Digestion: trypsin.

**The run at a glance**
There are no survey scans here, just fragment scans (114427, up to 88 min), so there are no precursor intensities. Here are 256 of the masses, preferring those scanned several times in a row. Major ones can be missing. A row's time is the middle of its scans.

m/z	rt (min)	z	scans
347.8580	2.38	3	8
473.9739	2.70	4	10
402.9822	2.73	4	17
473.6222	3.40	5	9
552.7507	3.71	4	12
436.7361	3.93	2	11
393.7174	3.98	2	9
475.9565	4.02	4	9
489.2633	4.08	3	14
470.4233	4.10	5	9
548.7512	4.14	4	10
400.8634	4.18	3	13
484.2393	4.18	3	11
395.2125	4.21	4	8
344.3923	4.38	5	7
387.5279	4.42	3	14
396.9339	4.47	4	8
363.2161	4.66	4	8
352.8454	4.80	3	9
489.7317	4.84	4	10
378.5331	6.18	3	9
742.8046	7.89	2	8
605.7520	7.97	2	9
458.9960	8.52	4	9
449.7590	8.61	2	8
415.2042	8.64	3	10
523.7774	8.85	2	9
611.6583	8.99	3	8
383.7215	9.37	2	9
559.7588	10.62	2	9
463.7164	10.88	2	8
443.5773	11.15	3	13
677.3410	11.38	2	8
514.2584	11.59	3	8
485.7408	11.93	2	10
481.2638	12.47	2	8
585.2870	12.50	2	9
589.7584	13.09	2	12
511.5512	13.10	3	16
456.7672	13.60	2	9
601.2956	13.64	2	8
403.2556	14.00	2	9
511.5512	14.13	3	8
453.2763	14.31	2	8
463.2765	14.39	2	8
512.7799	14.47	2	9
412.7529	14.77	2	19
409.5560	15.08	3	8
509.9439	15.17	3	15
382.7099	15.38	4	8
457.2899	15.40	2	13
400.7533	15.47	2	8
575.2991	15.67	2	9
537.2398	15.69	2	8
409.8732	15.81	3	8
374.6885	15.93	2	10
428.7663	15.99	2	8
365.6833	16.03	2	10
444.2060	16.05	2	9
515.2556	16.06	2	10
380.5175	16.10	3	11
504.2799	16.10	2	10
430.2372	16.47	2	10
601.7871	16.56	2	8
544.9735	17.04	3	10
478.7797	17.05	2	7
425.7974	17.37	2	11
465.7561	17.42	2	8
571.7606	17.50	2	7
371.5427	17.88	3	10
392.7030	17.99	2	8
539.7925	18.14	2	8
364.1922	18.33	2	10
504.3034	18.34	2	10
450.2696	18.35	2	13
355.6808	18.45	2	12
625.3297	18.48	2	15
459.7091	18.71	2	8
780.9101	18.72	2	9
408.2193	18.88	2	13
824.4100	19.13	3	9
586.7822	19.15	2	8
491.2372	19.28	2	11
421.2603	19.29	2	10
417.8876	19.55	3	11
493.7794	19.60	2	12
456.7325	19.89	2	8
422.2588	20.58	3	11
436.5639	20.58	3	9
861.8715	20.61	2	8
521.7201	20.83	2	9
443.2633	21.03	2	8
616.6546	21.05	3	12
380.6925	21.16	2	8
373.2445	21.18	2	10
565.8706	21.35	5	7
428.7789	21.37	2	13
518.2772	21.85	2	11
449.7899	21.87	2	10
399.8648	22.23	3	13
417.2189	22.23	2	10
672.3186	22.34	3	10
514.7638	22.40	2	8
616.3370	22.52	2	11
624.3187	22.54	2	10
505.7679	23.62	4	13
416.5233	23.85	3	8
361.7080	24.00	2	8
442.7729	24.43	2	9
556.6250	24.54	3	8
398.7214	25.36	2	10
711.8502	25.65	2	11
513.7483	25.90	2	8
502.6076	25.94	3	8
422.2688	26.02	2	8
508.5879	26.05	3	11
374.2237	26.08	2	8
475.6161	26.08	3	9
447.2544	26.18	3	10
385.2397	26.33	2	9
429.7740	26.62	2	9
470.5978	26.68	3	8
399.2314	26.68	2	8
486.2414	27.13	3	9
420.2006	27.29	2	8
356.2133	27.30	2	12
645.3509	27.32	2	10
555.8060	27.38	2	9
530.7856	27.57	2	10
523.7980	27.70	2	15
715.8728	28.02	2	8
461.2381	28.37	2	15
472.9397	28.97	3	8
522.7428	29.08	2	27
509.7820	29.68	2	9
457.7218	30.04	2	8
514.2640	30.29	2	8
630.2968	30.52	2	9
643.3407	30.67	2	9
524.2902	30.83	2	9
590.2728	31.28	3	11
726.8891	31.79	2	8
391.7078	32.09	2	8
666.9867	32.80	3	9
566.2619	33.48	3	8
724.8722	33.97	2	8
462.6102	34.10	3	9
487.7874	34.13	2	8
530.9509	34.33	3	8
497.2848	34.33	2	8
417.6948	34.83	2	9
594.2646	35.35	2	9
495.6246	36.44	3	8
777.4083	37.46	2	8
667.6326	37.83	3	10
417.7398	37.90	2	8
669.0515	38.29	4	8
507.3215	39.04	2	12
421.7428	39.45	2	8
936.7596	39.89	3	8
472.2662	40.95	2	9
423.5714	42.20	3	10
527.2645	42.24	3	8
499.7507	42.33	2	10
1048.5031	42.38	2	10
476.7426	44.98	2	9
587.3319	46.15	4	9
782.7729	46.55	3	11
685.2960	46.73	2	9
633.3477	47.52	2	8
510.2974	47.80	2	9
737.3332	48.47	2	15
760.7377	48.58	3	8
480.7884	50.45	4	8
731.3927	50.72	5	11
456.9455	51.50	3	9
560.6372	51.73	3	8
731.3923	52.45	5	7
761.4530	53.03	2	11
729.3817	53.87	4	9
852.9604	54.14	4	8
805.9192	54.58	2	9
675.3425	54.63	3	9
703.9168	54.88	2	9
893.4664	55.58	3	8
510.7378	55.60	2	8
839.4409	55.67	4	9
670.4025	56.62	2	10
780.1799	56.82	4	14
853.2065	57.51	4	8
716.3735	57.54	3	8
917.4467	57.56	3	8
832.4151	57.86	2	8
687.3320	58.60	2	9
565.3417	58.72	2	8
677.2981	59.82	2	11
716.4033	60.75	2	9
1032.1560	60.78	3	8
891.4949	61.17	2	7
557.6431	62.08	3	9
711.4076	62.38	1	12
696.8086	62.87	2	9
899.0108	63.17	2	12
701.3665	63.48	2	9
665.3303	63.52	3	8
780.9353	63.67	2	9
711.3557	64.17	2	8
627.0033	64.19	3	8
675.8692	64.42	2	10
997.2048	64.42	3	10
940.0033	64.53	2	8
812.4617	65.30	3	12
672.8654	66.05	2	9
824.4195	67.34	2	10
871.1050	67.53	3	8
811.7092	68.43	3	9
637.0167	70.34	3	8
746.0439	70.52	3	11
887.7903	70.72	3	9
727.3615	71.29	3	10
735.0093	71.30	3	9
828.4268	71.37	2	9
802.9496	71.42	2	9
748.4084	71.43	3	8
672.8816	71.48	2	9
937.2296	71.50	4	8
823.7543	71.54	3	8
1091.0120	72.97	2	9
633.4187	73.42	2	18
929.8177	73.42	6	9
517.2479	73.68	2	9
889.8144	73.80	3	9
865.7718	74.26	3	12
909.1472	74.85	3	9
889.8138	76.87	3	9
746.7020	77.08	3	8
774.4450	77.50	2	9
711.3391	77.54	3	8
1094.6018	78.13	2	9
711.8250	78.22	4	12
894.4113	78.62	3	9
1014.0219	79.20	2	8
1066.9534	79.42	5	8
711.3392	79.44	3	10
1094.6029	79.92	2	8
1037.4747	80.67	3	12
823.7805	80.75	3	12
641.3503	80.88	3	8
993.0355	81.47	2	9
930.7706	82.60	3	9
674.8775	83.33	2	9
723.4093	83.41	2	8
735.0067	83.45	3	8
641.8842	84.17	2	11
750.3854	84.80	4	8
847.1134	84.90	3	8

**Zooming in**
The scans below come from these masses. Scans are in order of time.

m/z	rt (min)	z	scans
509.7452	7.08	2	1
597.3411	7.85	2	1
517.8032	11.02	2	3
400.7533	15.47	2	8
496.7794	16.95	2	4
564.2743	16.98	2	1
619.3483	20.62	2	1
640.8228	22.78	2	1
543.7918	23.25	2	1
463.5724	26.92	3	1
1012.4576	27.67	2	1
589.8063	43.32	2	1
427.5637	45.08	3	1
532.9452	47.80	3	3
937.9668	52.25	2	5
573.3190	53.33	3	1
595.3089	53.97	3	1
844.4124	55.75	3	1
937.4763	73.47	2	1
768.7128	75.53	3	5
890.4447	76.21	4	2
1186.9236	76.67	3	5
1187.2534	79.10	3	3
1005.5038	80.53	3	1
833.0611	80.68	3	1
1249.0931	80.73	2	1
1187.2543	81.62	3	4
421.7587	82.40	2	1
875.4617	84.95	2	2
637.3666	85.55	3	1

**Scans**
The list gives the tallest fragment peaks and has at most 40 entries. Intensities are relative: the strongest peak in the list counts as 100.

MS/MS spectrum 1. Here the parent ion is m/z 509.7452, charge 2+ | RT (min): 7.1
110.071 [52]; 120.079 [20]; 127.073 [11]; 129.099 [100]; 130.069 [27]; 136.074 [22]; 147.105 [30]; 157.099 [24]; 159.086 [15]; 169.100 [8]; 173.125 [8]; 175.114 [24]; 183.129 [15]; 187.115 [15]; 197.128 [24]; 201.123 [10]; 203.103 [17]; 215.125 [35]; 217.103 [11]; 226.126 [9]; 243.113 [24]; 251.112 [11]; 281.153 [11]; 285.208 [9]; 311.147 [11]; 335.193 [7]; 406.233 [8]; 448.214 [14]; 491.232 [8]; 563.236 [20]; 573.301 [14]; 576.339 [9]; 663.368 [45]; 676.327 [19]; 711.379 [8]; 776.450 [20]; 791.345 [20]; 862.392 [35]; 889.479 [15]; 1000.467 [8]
Assigned peaks: 448.214 [y4], 563.236 [y5 +D], 676.327 [y6 +I], 791.345 [y7 +D], 862.392 [y8 +A], 157.099 [b2 +GV]
Candidate: GVADIDSEGR
Probability: 99%
Other candidates: nothing close

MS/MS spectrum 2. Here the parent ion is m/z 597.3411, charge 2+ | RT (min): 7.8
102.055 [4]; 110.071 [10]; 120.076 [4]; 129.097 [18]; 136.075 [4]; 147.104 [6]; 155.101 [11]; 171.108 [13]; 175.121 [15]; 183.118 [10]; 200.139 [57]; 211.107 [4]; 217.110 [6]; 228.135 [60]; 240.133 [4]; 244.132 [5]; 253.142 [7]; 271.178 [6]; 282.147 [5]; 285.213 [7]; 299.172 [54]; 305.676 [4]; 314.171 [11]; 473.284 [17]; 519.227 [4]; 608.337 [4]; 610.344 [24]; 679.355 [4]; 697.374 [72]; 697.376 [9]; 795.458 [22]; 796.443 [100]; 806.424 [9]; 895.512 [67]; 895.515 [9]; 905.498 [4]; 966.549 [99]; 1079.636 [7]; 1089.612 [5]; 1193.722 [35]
Assigned peaks: 175.121 [y1 +R], 473.284 [y5], 610.344 [y6 +H], 305.676 [y6^2], 697.374 [y7 +S], 796.443 [y8 +V], 895.512 [y9 +V], 966.549 [y10 +A], 1079.636 [y11 +L], 228.135 [b2 +NL], 299.172 [b3 +A], 211.107 [b2-NH3], 282.147 [b3-NH3], 200.139 [a2], 271.178 [a3], 110.071 [immonium H]
Candidate: NLAVVSHGGAIR
Probability: 99%
Other candidates: nothing close

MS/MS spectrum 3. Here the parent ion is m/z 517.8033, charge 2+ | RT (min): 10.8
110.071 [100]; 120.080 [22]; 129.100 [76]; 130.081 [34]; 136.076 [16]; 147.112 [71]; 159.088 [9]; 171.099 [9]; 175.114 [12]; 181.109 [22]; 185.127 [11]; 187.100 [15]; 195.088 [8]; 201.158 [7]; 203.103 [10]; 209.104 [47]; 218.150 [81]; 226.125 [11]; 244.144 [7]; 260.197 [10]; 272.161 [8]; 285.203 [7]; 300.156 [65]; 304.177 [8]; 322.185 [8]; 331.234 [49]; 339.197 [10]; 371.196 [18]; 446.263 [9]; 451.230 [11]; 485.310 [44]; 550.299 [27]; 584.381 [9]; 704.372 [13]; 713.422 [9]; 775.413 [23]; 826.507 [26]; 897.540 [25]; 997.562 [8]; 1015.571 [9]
Assigned peaks: 147.112 [y1 +K], 260.197 [y2 +I], 331.234 [y3 +A], 485.310 [y5 +PG], 584.381 [y6 +V], 713.422 [y7 +E], 826.507 [y8 +I], 897.540 [y9 +A], 209.104 [b2 +HA], 322.185 [b3 +I], 451.230 [b4 +E], 550.299 [b5 +V], 704.372 [b7 +PG], 775.413 [b8 +A], 304.177 [b3-H2O], 181.109 [a2], 185.127 [AI internal], 110.071 [immonium H]
Candidate: HAIEVPGAIK
Probability: 99%
Other candidates: nothing close

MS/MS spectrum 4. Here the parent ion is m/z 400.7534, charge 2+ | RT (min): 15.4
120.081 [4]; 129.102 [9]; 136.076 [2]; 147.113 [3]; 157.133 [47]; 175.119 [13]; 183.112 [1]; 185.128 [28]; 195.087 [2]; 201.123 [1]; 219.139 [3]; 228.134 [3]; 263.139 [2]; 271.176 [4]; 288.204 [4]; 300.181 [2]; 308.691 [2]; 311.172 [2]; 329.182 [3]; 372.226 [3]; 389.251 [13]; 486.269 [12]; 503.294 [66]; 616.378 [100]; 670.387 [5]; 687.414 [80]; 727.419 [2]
Assigned peaks: 175.119 [y1 +R], 288.204 [y2 +I], 389.251 [y3 +T], 503.294 [y4 +N], 616.378 [y5 +I], 308.691 [y5^2], 687.414 [y6 +A], 185.128 [b2 +LA], 271.176 [y2-NH3], 372.226 [y3-NH3], 486.269 [y4-NH3], 300.181 [y5-NH3^2], 670.387 [y6-NH3], 157.133 [a2], 228.134 [IN internal], 311.172 [INT-H2O internal], 329.182 [INT internal]
Candidate: LAINTIR
Probability: 95%
Other candidates: nothing close

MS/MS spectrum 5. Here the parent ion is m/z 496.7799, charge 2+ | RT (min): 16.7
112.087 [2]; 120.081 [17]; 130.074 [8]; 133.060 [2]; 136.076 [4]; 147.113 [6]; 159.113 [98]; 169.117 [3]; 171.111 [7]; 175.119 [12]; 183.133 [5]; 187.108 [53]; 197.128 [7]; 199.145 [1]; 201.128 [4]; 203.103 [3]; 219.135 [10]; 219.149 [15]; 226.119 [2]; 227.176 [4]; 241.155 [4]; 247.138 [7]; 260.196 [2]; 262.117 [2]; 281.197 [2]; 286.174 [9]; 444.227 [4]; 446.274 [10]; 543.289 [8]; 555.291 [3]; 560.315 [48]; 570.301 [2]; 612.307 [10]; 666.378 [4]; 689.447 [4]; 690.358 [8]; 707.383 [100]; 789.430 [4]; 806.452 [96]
Assigned peaks: 175.119 [y1 +R], 446.274 [y4 +TVA], 560.315 [y5 +N], 707.383 [y6 +F], 806.452 [y7 +V], 187.108 [b2 +SV], 286.174 [b3 +V], 543.289 [y5-NH3], 690.358 [y6-NH3], 789.430 [y7-NH3], 159.113 [a2], 171.111 [VA internal], 199.145 [VV internal], 262.117 [FN internal], 112.087 [immonium R-NH3], 120.081 [immonium F]
Candidate: SVVFNTVAR
Probability: 90%
Other candidates: nothing close

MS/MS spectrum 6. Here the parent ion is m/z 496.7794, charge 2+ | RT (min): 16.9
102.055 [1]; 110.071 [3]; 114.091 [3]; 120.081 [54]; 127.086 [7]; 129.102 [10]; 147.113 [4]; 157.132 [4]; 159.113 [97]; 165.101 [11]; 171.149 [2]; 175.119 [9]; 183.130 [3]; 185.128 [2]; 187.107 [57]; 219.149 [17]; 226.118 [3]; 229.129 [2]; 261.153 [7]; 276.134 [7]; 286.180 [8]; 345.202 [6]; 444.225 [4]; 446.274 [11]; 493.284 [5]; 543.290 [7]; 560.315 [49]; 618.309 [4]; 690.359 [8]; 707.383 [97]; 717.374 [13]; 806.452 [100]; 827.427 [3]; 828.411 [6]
The same precursor as scan 5 and at about the same time. Shared peaks include scan 5's b2, b3, y1, y4, y5, y6 and y7.
Assigned peaks: 175.119 [y1 +R], 446.274 [y4 +TVA], 560.315 [y5 +N], 707.383 [y6 +F], 806.452 [y7 +V], 187.107 [b2 +SV], 286.180 [b3 +V], 229.129 [y2-NH3], 543.290 [y5-NH3], 690.359 [y6-NH3], 159.113 [a2], 120.081 [immonium F]
Candidate: SVVFNTVAR
Probability: 90%
Other candidates: nothing close

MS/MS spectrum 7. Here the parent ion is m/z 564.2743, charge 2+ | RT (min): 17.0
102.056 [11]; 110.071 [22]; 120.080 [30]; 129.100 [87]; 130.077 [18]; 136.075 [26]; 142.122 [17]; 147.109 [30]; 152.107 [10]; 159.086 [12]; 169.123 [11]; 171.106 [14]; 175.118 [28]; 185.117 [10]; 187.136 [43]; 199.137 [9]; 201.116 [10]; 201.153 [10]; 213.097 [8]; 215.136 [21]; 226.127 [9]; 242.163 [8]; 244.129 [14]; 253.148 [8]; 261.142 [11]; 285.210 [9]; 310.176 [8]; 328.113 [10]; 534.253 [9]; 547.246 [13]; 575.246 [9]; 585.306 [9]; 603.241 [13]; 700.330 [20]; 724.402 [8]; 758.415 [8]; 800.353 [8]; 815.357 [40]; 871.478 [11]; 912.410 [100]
Assigned peaks: 310.176 [y2 +YK], 585.306 [y4 +QF], 700.330 [y5 +D], 815.357 [y6 +D], 912.410 [y7 +P], 215.136 [b2 +LT], 800.353 [b7-NH3], 328.113 [PDD internal], 603.241 [PDDQF internal], 120.080 [immonium F], 136.075 [immonium Y]
Candidate: LTPDDQFYK via the M+1 peak
Probability: 99%
Other candidates: nothing close

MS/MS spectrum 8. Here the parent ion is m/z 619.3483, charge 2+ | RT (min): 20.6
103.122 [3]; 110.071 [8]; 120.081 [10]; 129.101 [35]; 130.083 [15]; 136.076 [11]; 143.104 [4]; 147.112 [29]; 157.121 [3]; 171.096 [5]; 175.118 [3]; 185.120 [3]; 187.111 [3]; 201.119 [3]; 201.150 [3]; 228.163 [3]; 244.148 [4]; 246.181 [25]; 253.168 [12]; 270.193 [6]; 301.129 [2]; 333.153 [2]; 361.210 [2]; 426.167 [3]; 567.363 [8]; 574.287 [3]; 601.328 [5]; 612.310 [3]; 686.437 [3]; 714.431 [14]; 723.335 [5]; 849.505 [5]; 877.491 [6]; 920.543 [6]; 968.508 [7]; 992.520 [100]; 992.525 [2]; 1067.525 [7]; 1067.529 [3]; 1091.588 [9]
Assigned peaks: 147.112 [y1 +K], 246.181 [y2 +V], 361.210 [y3 +D], 968.508 [y8], 270.193 [b2 +IR], 567.363 [b5 +PTV], 714.431 [b6 +F], 877.491 [b7 +Y], 992.520 [b8 +D], 1091.588 [b9 +V], 129.101 [y1-H2O], 253.168 [b2-NH3], 686.437 [a6], 849.505 [a7], 426.167 [FYD internal], 723.335 [PTVFYD internal], 120.081 [immonium F], 136.076 [immonium Y]
Candidate: IRPTVFYDVK
Probability: 99%
Other candidates: nothing close

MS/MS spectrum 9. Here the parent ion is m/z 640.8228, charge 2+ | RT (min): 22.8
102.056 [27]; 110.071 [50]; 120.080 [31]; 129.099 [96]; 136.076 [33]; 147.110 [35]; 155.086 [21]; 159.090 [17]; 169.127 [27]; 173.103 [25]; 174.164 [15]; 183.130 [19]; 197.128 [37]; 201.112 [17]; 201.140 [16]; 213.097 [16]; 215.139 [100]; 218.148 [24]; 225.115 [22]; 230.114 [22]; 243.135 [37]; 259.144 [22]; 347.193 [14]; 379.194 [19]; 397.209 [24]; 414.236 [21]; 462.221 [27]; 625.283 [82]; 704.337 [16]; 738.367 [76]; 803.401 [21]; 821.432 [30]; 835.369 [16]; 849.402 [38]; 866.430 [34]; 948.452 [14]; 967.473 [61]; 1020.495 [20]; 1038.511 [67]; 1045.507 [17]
Assigned peaks: 218.148 [y2 +AK], 347.193 [y3 +E], 462.221 [y4 +D], 625.283 [y5 +Y], 738.367 [y6 +I], 866.430 [y7 +Q], 967.473 [y8 +T], 1038.511 [y9 +A], 243.135 [b2 +EL], 849.402 [y7-NH3], 1020.495 [y9-H2O], 397.209 [b4-H2O], 102.056 [a1], 215.139 [a2], 230.114 [TQ internal], 414.236 [LATQ internal], 136.076 [immonium Y]
Candidate: ELATQIYDEAK
Probability: 99%
Other candidates: nothing close

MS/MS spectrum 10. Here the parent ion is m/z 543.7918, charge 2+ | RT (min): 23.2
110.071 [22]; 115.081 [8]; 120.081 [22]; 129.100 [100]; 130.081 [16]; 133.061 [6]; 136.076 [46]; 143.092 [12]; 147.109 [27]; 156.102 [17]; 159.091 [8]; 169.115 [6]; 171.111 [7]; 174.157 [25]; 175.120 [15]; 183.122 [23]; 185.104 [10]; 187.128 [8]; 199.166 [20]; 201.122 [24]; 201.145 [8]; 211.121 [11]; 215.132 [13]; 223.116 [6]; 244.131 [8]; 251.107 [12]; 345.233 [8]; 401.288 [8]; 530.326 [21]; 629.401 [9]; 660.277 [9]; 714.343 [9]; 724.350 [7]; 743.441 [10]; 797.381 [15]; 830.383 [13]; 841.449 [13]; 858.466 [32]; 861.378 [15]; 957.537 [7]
Assigned peaks: 175.120 [y1 +R], 401.288 [y3 +IL], 530.326 [y4 +E], 629.401 [y5 +V], 743.441 [y6 +N], 858.466 [y7 +D], 957.537 [y8 +V], 841.449 [y7-NH3], 201.122 [a2]
Candidate: EVDNVEILR
Probability: 99%
Other candidates: nothing close

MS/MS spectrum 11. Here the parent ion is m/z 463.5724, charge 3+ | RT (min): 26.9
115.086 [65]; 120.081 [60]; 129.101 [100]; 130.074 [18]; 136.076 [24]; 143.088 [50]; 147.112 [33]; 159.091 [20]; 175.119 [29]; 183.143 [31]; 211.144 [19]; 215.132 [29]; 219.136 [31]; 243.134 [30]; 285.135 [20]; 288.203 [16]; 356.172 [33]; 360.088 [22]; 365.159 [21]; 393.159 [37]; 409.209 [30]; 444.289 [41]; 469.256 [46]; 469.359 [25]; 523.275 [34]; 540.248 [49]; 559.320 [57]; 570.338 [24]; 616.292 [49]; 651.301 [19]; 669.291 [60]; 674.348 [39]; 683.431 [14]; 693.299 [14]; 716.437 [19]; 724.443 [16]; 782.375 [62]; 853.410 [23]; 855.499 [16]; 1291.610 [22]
Assigned peaks: 175.119 [y1 +R], 288.203 [y2 +L], 444.289 [y4 +GV], 559.320 [y5 +N[+0.9840]], 674.348 [y6 +D], 285.135 [b2 +FH], 356.172 [b3 +A], 469.256 [b4 +I], 616.292 [b5 +M[+15.9949]], 120.081 [immonium F]
Candidate: FHAIM[+15.9949]VDN[+0.9840]GVLR
Probability: 99%
Other candidates: nothing close

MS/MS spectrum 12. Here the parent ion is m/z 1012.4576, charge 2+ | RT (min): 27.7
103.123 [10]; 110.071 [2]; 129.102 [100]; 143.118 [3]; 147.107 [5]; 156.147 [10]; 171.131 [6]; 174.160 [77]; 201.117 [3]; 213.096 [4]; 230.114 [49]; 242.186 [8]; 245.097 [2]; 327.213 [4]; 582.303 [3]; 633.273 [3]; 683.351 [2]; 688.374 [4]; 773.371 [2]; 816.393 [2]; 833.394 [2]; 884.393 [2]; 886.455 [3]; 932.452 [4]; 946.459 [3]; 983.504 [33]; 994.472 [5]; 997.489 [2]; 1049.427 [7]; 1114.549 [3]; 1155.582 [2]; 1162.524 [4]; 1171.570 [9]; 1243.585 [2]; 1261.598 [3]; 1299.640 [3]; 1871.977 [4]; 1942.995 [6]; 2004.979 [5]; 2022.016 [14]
Assigned peaks: 886.455 [y7], 983.504 [y8 +P], 1114.549 [y9 +M], 1171.570 [y10 +G], 1299.640 [y11 +Q]
Candidate: MNAPM[+15.9949]YQGMPPQNQFPR via the M+1 peak
Probability: 60%
Other candidates: M[+15.9949]NAPMYQGMPPQNQFPR via the M+1 peak (confidence 10%)
Too few site-determining ions to place the modification firmly.

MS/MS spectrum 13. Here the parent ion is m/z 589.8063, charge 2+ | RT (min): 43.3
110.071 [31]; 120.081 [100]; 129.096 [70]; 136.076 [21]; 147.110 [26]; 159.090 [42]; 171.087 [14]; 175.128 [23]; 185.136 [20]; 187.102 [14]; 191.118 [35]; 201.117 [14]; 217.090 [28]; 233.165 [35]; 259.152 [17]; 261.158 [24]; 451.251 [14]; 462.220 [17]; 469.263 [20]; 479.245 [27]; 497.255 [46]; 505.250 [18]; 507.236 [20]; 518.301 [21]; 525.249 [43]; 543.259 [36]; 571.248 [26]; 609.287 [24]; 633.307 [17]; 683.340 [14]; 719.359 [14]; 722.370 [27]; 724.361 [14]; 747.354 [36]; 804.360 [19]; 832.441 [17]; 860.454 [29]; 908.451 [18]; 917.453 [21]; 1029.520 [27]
Assigned peaks: 147.110 [y1 +K], 804.360 [y6], 261.158 [b2 +LF], 917.453 [b7], 233.165 [a2], 120.081 [immonium F], 159.090 [immonium W]
Candidate: LFLNWNENK via the M+1 peak
Probability: 45%
Other candidates: nothing close

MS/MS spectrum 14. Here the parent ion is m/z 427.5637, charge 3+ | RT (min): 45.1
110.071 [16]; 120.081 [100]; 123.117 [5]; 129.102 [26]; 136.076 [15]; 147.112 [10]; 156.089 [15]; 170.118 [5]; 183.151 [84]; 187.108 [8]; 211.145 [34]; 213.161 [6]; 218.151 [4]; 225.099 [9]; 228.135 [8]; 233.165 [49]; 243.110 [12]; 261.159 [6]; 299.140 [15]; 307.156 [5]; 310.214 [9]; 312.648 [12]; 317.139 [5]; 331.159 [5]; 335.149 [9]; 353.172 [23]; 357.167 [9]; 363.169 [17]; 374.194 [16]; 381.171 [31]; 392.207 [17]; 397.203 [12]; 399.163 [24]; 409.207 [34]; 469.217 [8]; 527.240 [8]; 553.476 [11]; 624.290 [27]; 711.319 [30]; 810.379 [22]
Assigned peaks: 243.110 [y2 +SH], 527.240 [y4 +FH], 624.290 [y5 +P], 312.648 [y5^2], 711.319 [y6 +S], 810.379 [y7 +V], 261.159 [b2 +FL], 225.099 [y2-H2O], 233.165 [a2], 310.214 [PIV internal], 469.217 [SPFH internal], 110.071 [immonium H], 120.081 [immonium F]
Candidate: FLPIVSPFHSH
Probability: 99%
Other candidates: nothing close

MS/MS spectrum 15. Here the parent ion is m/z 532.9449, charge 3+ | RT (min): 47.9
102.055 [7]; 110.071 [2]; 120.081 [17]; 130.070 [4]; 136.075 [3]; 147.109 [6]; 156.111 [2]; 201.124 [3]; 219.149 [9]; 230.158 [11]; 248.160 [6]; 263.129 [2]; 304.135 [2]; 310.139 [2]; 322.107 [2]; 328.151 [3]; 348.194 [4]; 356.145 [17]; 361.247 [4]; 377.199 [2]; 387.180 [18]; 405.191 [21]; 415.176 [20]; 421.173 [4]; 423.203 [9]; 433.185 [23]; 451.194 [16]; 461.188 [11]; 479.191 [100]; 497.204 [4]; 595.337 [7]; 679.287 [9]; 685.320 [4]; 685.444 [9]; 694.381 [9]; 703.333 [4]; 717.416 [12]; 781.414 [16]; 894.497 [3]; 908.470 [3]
Assigned peaks: 248.160 [y2 +TK], 361.247 [y3 +L], 694.381 [y6 +SM[+15.9949]V], 781.414 [y7 +S], 894.497 [y8 +I], 348.194 [b3 +VFT], 703.333 [b6 +PEE], 717.416 [y7-CH4SO], 685.320 [b6-H2O], 219.149 [a2], 102.055 [immonium E], 120.081 [immonium F]
Candidate: VFTPEEISSM[+15.9949]VLTK
Probability: 90%
Other candidates: nothing close

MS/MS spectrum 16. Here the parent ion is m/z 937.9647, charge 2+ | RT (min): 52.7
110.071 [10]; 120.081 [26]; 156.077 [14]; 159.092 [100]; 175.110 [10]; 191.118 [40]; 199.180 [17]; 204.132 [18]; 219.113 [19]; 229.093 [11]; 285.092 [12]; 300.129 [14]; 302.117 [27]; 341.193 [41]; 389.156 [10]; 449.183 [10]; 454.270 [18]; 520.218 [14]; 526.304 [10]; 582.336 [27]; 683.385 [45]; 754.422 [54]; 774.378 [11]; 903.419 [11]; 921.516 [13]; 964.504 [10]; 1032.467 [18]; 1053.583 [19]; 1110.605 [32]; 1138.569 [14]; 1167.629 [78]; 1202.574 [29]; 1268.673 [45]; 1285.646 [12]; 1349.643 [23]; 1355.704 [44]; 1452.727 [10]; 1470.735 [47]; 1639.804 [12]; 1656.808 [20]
Assigned peaks: 204.132 [y2 +GK], 341.193 [y3 +H], 454.270 [y4 +L], 582.336 [y6 +GA], 683.385 [y7 +T], 754.422 [y8 +A], 1053.583 [y10 +LW], 1110.605 [y11 +G], 1167.629 [y12 +G], 1268.673 [y13 +T], 1355.704 [y14 +S], 1470.735 [y15 +D], 1656.808 [y16 +W], 219.113 [b2 +AF], 520.218 [b4 +WD], 1452.727 [y15-H2O], 1639.804 [y16-NH3], 191.118 [a2], 449.183 [FWD internal], 110.071 [immonium H], 120.081 [immonium F], 159.092 [immonium W]
Candidate: AFWDSTGGLWATGALHGK
Probability: 99%
Other candidates: nothing close

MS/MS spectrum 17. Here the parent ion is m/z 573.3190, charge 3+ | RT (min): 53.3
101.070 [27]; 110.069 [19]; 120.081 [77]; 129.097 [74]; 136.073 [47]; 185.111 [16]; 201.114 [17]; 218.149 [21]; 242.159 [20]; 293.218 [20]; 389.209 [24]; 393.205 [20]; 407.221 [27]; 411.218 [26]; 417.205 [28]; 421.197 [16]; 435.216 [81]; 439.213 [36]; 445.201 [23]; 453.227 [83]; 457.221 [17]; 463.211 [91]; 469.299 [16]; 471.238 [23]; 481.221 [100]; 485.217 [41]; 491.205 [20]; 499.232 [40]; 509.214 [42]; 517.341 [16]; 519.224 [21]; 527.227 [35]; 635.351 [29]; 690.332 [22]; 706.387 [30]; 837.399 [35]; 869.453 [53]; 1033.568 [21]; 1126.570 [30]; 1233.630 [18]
Assigned peaks: 218.149 [y2 +AK], 690.332 [y6], 837.399 [y7 +F], 1233.630 [y10 +PWI], 101.070 [a2], 120.081 [immonium F]
Candidate: GALIKPWIFEEVDAK via the M+2 peak
Probability: 60%
Other candidates: nothing close

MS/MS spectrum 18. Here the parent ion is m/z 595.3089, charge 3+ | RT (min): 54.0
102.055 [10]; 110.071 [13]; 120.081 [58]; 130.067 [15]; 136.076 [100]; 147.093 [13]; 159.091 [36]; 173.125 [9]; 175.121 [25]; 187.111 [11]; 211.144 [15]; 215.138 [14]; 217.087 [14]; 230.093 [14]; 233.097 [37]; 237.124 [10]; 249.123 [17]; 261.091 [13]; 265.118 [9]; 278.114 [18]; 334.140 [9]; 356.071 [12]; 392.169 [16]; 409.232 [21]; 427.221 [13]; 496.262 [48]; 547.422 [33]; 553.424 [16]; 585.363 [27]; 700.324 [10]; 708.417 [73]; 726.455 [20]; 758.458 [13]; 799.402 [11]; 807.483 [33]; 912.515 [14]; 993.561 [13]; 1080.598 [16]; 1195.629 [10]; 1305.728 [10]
Assigned peaks: 175.121 [y1 +R], 409.232 [y3 +PH], 496.262 [y4 +S], 708.417 [y6 +LV], 807.483 [y7 +V], 993.561 [y8 +W], 1080.598 [y9 +S], 1195.629 [y10 +D], 278.114 [b2 +YN], 261.091 [b2-NH3], 211.144 [PL internal], 215.138 [LT internal], 427.221 [PLTD internal], 110.071 [immonium H], 136.076 [immonium Y], 159.091 [immonium W]
Candidate: YNPLTDSWVLVSPHR
Probability: 99%
Other candidates: nothing close

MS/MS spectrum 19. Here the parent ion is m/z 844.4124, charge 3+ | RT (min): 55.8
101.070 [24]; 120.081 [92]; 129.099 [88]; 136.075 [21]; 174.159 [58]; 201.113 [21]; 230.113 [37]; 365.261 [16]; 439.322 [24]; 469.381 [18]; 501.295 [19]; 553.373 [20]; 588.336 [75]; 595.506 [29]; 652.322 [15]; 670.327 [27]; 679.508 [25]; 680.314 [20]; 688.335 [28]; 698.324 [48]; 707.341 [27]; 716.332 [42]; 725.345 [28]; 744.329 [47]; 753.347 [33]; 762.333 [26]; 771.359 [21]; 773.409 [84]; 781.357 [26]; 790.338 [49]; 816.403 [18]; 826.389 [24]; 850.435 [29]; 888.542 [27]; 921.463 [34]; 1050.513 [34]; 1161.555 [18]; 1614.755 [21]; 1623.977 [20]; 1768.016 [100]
Assigned peaks: 588.336 [y6], 850.435 [y8 +FD], 921.463 [y9 +A], 1050.513 [y10 +E], 1161.555 [y11-NH3], 101.070 [immonium Q], 120.081 [immonium F], 136.075 [immonium Y]
Candidate: LSQYLSQGQEAFQEAFDPSSVAK via the M+1 peak
Probability: 60%
Other candidates: nothing close

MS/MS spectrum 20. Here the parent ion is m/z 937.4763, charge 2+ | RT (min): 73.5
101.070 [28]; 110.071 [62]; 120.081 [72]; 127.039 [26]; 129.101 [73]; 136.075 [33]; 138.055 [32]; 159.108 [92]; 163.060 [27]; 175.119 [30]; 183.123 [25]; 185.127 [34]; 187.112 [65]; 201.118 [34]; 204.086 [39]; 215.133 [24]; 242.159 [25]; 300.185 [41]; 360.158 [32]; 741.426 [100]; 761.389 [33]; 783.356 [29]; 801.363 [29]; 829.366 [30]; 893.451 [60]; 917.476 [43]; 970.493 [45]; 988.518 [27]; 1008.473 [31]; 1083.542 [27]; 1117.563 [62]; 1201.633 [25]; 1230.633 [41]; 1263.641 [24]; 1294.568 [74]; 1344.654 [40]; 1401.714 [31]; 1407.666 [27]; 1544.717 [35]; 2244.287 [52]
Assigned peaks: 175.119 [y1 +R], 741.426 [y6], 970.493 [y8 +ND], 1117.563 [y9 +F], 1401.714 [y12 +GNL], 360.158 [b3 +MLD], 101.070 [immonium Q], 120.081 [immonium F]
Candidate: MLDLGNLFNDPELVQR
Probability: 90%
Other candidates: nothing close

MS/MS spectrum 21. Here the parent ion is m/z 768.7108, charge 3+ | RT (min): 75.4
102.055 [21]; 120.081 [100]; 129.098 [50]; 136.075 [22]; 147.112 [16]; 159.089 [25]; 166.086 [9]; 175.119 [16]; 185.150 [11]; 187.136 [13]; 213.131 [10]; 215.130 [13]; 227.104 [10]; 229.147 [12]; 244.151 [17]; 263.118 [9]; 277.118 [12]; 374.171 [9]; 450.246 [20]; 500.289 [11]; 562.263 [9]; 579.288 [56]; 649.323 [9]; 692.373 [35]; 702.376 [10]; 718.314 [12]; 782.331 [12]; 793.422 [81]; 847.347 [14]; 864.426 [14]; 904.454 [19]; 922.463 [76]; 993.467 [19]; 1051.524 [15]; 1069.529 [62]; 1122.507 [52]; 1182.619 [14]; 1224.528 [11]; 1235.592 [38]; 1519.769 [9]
Assigned peaks: 175.119 [y1 +R], 450.246 [y3 +QF], 579.288 [y4 +E], 692.373 [y5 +I], 793.422 [y6 +T], 922.463 [y7 +E], 1069.529 [y8 +F], 1182.619 [y9 +L], 864.426 [b7], 993.467 [b8 +E], 1122.507 [b9 +E], 1235.592 [b10 +L], 562.263 [y4-NH3], 904.454 [y7-H2O], 1051.524 [y8-H2O], 227.104 [PE internal], 277.118 [EF internal], 374.171 [FPE internal], 102.055 [immonium E], 120.081 [immonium F]
Candidate: KFPEFSQEELFETIEQFR
Probability: 99%
Other candidates: nothing close

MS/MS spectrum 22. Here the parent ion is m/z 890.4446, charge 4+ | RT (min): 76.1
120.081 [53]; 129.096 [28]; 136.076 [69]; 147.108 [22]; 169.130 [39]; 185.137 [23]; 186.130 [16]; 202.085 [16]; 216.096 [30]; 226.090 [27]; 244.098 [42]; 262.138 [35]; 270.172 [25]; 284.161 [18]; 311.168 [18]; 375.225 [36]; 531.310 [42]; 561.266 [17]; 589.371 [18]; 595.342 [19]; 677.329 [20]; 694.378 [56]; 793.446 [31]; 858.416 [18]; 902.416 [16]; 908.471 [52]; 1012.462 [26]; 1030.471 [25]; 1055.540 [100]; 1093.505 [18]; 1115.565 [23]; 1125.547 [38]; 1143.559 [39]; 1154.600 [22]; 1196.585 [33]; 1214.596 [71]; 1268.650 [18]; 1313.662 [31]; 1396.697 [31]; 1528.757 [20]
Assigned peaks: 262.138 [y2 +DK], 375.225 [y3 +I], 531.310 [y5 +GV], 694.378 [y6 +Y], 793.446 [y7 +V], 908.471 [y8 +D], 1055.540 [y9 +F], 1154.600 [y10 +V], 1268.650 [y11 +N], 902.416 [b7], 1030.471 [b8 +Q], 1143.559 [b9 +L], 1214.596 [b10 +A], 1313.662 [b11 +V], 1528.757 [b13 +TN], 1012.462 [b8-H2O], 1125.547 [b9-H2O], 1196.585 [b10-H2O], 1396.697 [b12-H2O], 216.096 [a2], 1115.565 [a9], 284.161 [PVS internal], 311.168 [NPV internal], 561.266 [PVSNY internal], 120.081 [immonium F], 136.076 [immonium Y]
Candidate: ENLFFNHQLAVTNPVSNYTTNVFDVYGVIDK
Probability: 99%
Other candidates: nothing close

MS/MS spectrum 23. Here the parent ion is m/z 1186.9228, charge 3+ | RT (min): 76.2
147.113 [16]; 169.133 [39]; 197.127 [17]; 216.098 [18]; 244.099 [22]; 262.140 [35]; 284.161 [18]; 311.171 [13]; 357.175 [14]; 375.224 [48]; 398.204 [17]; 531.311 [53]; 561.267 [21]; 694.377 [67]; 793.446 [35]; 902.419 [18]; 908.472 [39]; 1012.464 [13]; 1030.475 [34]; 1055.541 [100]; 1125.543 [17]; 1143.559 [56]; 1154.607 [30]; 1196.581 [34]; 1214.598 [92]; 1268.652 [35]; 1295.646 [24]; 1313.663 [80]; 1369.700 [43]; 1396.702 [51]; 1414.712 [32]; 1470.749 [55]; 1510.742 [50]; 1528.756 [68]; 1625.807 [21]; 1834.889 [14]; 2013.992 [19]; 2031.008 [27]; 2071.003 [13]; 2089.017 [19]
Same neutral mass as scan 22, at another charge and at about the same time. The peaks in common include scan 22's y3, y5, y6, y7, y8, y9, y10 and y11.
Assigned peaks: 147.113 [y1 +K], 262.140 [y2 +D], 375.224 [y3 +I], 531.311 [y5 +GV], 694.377 [y6 +Y], 793.446 [y7 +V], 908.472 [y8 +D], 1055.541 [y9 +F], 1154.607 [y10 +V], 1268.652 [y11 +N], 1369.700 [y12 +T], 1470.749 [y13 +T], 1834.889 [y16 +SNY], 2031.008 [y18 +PV], 357.175 [b3 +ENL], 902.419 [b7], 1030.475 [b8 +Q], 1143.559 [b9 +L], 1214.598 [b10 +A], 1313.663 [b11 +V], 1414.712 [b12 +T], 1528.756 [b13 +N], 1625.807 [b14 +P], 2089.017 [b18], 2013.992 [y18-NH3], 1012.464 [b8-H2O], 1125.543 [b9-H2O], 1196.581 [b10-H2O], 1295.646 [b11-H2O], 1396.702 [b12-H2O], 1510.742 [b13-H2O], 2071.003 [b18-H2O], 216.098 [a2], 169.133 [PV-CO internal], 197.127 [PV internal], 284.161 [PVS internal], 311.171 [NPV internal], 398.204 [NPVS internal], 561.267 [PVSNY internal]
Candidate: ENLFFNHQLAVTNPVSNYTTNVFDVYGVIDK
Probability: 99%
Other candidates: nothing close

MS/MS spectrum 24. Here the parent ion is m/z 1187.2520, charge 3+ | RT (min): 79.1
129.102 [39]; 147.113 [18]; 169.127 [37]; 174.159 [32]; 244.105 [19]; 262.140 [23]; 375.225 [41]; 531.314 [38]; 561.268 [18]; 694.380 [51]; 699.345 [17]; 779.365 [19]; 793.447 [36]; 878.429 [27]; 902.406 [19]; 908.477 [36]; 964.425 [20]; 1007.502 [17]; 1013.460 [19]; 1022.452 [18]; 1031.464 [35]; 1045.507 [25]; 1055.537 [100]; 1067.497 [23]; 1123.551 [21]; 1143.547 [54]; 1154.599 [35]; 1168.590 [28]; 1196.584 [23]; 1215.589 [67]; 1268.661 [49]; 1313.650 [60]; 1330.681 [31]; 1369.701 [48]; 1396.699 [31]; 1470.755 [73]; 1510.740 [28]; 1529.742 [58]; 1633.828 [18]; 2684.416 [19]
Assigned peaks: 147.113 [y1 +K], 262.140 [y2 +D], 375.225 [y3 +I], 531.314 [y5 +GV], 694.380 [y6 +Y], 793.447 [y7 +V], 908.477 [y8 +D], 1055.537 [y9 +F], 1154.599 [y10 +V], 1268.661 [y11 +N], 1369.701 [y12 +T], 1470.755 [y13 +T], 1633.828 [y14 +Y], 1123.551 [y20^2], 1031.464 [b8], 1215.589 [b10 +LA], 1529.742 [b13 +VTN], 1045.507 [b18^2], 129.102 [y1-H2O], 1007.502 [y18-NH3^2], 1013.460 [b8-H2O], 699.345 [b12-H2O^2], 561.268 [PVSNY internal]
Candidate: EN[+0.9840]LFFNHQLAVTNPVSNYTTNVFDVYGVIDK
Probability: 40%
Other candidates: ENLFFN[+0.9840]HQLAVTNPVSNYTTNVFDVYGVIDK (confidence 20%); ENLFFNHQLAVTN[+0.9840]PVSNYTTNVFDVYGVIDK (confidence 15%); ENLFFNHQ[+0.9840]LAVTNPVSNYTTNVFDVYGVIDK (confidence 15%)
Too few site-determining ions to place the modification firmly.

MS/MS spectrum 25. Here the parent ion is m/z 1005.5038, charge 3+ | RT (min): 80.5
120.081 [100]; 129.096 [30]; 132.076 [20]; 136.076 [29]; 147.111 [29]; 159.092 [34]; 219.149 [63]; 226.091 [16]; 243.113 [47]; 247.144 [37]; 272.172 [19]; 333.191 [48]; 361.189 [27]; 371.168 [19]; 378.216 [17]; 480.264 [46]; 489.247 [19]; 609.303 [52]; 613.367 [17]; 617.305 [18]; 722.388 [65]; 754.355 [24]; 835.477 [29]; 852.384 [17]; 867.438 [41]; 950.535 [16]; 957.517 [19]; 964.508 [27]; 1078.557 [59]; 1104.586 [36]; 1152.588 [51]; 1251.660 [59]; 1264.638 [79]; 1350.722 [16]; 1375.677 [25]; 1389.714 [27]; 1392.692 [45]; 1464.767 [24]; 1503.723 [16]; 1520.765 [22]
Assigned peaks: 272.172 [y2 +PR], 613.367 [y5 +VEI], 957.517 [y8 +NMV], 1104.586 [y9 +F], 754.355 [b7], 867.438 [b8 +I], 120.081 [immonium F], 136.076 [immonium Y]
Candidate: PVSAFHDIPLYADEANGIFNMVVEIPR
Probability: 90%
Other candidates: nothing close

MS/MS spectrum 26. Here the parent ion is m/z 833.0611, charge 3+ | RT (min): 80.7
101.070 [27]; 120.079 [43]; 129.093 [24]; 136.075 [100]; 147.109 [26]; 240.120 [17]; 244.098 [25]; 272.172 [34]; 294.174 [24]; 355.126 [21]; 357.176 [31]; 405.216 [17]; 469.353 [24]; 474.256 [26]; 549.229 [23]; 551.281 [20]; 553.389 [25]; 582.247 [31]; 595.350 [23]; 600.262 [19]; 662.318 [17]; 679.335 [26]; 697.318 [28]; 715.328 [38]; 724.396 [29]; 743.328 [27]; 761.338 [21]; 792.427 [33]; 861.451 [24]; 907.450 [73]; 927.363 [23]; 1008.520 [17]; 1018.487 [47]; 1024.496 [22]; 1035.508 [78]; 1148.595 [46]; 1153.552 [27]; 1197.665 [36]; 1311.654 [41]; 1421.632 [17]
Assigned peaks: 551.281 [y4], 679.335 [y5 +Q], 792.427 [y6 +L], 907.450 [y7 +D], 1035.508 [y8 +Q], 1148.595 [y9 +L], 1311.654 [y10 +Y], 600.262 [b5], 405.216 [y3-H2O], 662.318 [y5-NH3], 1018.487 [y8-NH3], 355.126 [b3-H2O], 582.247 [b5-H2O], 927.363 [b8-H2O], 357.176 [ENI internal], 101.070 [immonium Q], 120.079 [immonium F], 136.075 [immonium Y]
Candidate: ENENIEESLQYLQDLQQEFK
Probability: 90%
Other candidates: nothing close

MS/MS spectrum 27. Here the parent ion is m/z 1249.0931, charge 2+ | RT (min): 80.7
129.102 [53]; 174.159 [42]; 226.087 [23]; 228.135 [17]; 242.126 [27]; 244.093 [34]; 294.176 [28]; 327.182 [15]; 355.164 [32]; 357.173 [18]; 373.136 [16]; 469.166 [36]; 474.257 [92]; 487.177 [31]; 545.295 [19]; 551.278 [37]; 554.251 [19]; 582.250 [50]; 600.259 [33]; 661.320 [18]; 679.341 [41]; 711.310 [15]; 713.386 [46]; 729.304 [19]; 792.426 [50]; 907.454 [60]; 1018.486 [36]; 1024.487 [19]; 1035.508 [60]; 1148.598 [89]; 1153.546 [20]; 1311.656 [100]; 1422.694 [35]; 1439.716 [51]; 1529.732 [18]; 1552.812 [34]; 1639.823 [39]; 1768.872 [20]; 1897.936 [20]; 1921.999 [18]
Same neutral mass as scan 26, in a different charge state and at about the same time. The peaks in common include scan 26's b5, y4, y5, y6, y7, y8, y9 and y10.
Assigned peaks: 294.176 [y2 +FK], 551.278 [y4 +QE], 679.341 [y5 +Q], 792.426 [y6 +L], 907.454 [y7 +D], 1035.508 [y8 +Q], 1148.598 [y9 +L], 1311.656 [y10 +Y], 1439.716 [y11 +Q], 1552.812 [y12 +L], 1639.823 [y13 +S], 1768.872 [y14 +E], 1897.936 [y15 +E], 244.093 [b2 +EN], 373.136 [b3 +E], 487.177 [b4 +N], 600.259 [b5 +I], 729.304 [b6 +E], 129.102 [y1-H2O], 661.320 [y5-H2O], 1018.486 [y8-NH3], 1422.694 [y11-NH3], 469.166 [b4-H2O], 582.250 [b5-H2O], 228.135 [NI internal]
Candidate: ENENIEESLQYLQDLQQEFK
Probability: 99%
Other candidates: nothing close

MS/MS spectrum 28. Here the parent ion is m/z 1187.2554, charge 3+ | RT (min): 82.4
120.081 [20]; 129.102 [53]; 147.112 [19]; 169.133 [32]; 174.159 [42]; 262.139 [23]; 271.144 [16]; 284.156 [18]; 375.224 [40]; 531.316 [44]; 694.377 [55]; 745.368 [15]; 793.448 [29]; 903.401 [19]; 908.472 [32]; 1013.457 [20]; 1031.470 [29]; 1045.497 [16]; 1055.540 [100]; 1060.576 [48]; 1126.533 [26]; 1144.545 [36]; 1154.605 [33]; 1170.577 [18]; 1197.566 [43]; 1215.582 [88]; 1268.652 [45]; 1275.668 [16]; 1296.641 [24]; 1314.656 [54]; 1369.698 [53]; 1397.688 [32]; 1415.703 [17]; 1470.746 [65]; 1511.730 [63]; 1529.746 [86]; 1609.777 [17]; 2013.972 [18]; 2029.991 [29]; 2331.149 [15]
Against scan 22, this peptide measures about 1.00 Da heavier. Recurring here: scan 22's y3, y5, y6, y7, y8, y9, y10 and y11. Shifted by that mass: that scan's b7 to 903.401, b8 to 1031.470, b9 to 1144.545, b10 to 1215.582, b11 to 1314.656.
Assigned peaks: 147.112 [y1 +K], 262.139 [y2 +D], 375.224 [y3 +I], 531.316 [y5 +GV], 694.377 [y6 +Y], 793.448 [y7 +V], 908.472 [y8 +D], 1055.540 [y9 +F], 1154.605 [y10 +V], 1268.652 [y11 +N], 1369.698 [y12 +T], 1470.746 [y13 +T], 1397.688 [y25^2], 903.401 [b7], 1031.470 [b8 +Q], 1144.545 [b9 +L], 1215.582 [b10 +A], 1314.656 [b11 +V], 1415.703 [b12 +T], 1529.746 [b13 +N], 1045.497 [b18^2], 129.102 [y1-H2O], 2013.972 [y18-NH3], 1013.457 [b8-H2O], 1126.533 [b9-H2O], 1197.566 [b10-H2O], 1296.641 [b11-H2O], 1511.730 [b13-H2O], 1609.777 [b14-NH3], 120.081 [immonium F]
Candidate: EN[+0.9840]LFFNHQLAVTNPVSNYTTNVFDVYGVIDK
Probability: 65%
Other candidates: ENLFFN[+0.9840]HQLAVTNPVSNYTTNVFDVYGVIDK (confidence 25%)
Too few site-determining ions to place the modification firmly.

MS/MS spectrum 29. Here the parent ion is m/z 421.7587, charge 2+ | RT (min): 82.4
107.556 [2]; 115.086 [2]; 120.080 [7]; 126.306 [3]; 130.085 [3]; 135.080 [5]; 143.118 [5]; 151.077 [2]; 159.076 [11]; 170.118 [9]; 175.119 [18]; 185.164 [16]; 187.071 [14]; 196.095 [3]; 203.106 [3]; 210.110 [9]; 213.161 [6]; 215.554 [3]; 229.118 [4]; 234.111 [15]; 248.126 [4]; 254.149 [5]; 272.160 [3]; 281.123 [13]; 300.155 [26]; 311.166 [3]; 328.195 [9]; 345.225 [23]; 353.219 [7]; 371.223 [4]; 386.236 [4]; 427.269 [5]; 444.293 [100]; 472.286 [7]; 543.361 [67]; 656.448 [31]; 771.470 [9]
Assigned peaks: 175.119 [y1 +R], 345.225 [y3 +GL], 444.293 [y4 +V], 543.361 [y5 +V], 656.448 [y6 +I], 771.470 [y7 +D], 386.236 [y7^2], 187.071 [b2 +AD], 300.155 [b3 +I], 328.195 [y3-NH3], 427.269 [y4-NH3], 159.076 [a2], 272.160 [a3], 185.164 [IV-CO internal], 213.161 [IV internal], 229.118 [DI internal]
Candidate: ADIVVGLR
Probability: 45%
Other candidates: ADVIVGLR (confidence 30%)
These differ by one swap of neighbours.

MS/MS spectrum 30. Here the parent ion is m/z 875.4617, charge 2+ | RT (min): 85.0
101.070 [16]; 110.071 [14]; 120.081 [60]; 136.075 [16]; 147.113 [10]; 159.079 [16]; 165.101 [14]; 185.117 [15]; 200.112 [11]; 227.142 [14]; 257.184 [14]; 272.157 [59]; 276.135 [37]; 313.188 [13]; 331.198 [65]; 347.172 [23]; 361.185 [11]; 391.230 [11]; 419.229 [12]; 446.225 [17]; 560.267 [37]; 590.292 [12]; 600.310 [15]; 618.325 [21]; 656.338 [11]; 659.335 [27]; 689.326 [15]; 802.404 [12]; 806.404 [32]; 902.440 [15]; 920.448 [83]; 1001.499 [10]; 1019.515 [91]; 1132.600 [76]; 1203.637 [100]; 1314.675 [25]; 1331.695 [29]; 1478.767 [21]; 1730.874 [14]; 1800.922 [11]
Assigned peaks: 147.113 [y1 +K], 331.198 [y3 +PS], 446.225 [y4 +D], 560.267 [y5 +N], 659.335 [y6 +V], 806.404 [y7 +F], 920.448 [y8 +N], 1019.515 [y9 +V], 1132.600 [y10 +L], 1203.637 [y11 +A], 1331.695 [y12 +Q], 1478.767 [y13 +F], 159.079 [b2 +TG], 272.157 [b3 +I], 419.229 [b4 +F], 618.325 [b6 +QA], 313.188 [y3-H2O], 902.440 [y8-H2O], 1001.499 [y9-H2O], 1314.675 [y12-NH3], 600.310 [b6-H2O], 276.135 [FQ internal], 347.172 [FQA internal], 361.185 [VNF internal], 101.070 [immonium Q], 120.081 [immonium F]
Candidate: TGIFQALVNFVNDPSK
Probability: 99%
Other candidates: nothing close

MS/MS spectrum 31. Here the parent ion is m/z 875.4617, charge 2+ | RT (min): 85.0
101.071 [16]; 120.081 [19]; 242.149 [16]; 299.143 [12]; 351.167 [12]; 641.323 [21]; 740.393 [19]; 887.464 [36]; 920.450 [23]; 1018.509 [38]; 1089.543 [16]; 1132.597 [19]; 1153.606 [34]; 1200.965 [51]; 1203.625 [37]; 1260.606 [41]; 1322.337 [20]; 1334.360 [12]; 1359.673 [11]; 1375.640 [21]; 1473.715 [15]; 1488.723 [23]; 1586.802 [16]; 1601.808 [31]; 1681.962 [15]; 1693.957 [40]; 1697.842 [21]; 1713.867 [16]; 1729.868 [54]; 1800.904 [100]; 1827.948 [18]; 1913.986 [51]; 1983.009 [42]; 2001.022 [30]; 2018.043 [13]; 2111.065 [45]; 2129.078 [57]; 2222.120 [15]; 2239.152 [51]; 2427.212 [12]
Same precursor as scan 30 and at about the same time. Recurring here: that scan's y8, y10 and y11.
Assigned peaks: 920.450 [y8], 1132.597 [y10 +LV], 1203.625 [y11 +A], 641.323 [y6-H2O], 1586.802 [b15-NH3], 101.071 [immonium Q], 120.081 [immonium F]
Candidate: TGIFQALVNFVNDPSK
Probability: 60%
Other candidates: nothing close

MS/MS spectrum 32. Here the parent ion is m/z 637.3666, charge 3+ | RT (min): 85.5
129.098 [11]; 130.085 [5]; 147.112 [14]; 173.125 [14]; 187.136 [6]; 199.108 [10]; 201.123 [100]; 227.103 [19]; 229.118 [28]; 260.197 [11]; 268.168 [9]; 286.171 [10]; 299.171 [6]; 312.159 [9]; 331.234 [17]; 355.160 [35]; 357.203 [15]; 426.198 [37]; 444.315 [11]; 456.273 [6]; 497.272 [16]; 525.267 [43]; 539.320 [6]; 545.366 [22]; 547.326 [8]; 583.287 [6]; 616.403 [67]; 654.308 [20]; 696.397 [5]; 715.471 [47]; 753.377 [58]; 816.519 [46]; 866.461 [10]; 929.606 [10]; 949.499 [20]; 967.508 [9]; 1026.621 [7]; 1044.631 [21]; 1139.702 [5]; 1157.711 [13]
Assigned peaks: 147.112 [y1 +K], 260.197 [y2 +L], 331.234 [y3 +A], 444.315 [y4 +I], 545.366 [y5 +T], 616.403 [y6 +A], 715.471 [y7 +V], 816.519 [y8 +T], 929.606 [y9 +L], 1044.631 [y10 +D], 1157.711 [y11 +I], 229.118 [b2 +DL], 654.308 [b6], 753.377 [b7 +V], 866.461 [b8 +I], 130.085 [y1-NH3], 1026.621 [y10-H2O], 1139.702 [y11-H2O], 201.123 [a2], 199.108 [PE-CO internal], 227.103 [PE internal], 299.171 [QAV internal], 355.160 [PEQ internal], 426.198 [PEQA internal], 525.267 [PEQAV internal]
Candidate: DLPEQAVIDLTVATIALK
Probability: 99%
Other candidates: nothing close

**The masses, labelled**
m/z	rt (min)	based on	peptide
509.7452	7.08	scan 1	GVADIDSEGR
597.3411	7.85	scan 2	NLAVVSHGGAIR
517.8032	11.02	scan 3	HAIEVPGAIK
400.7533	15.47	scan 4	LAINTIR
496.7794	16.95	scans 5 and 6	SVVFNTVAR
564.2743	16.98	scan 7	LTPDDQFYK via the M+1 peak
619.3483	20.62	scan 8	IRPTVFYDVK
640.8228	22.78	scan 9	ELATQIYDEAK
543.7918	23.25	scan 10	EVDNVEILR
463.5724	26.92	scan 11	FHAIM[+15.9949]VDN[+0.9840]GVLR
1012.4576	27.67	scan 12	MNAPM[+15.9949]YQGMPPQNQFPR via the M+1 peak (uncertain)
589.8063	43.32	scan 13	LFLNWNENK via the M+1 peak (only a guess)
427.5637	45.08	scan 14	FLPIVSPFHSH
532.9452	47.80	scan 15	VFTPEEISSM[+15.9949]VLTK
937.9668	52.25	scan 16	AFWDSTGGLWATGALHGK
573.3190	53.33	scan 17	GALIKPWIFEEVDAK via the M+2 peak (uncertain)
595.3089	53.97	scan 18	YNPLTDSWVLVSPHR
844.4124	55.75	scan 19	LSQYLSQGQEAFQEAFDPSSVAK via the M+1 peak (uncertain)
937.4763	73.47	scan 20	MLDLGNLFNDPELVQR
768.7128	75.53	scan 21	KFPEFSQEELFETIEQFR
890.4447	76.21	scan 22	ENLFFNHQLAVTNPVSNYTTNVFDVYGVIDK
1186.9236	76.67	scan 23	ENLFFNHQLAVTNPVSNYTTNVFDVYGVIDK
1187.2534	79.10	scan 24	EN[+0.9840]LFFNHQLAVTNPVSNYTTNVFDVYGVIDK (site uncertain)
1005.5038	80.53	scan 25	PVSAFHDIPLYADEANGIFNMVVEIPR
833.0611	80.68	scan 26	ENENIEESLQYLQDLQQEFK
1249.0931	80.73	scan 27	ENENIEESLQYLQDLQQEFK
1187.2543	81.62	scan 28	EN[+0.9840]LFFNHQLAVTNPVSNYTTNVFDVYGVIDK (site uncertain)
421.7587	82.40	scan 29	ADIVVGLR (only a guess)
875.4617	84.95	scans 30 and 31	TGIFQALVNFVNDPSK
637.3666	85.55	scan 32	DLPEQAVIDLTVATIALK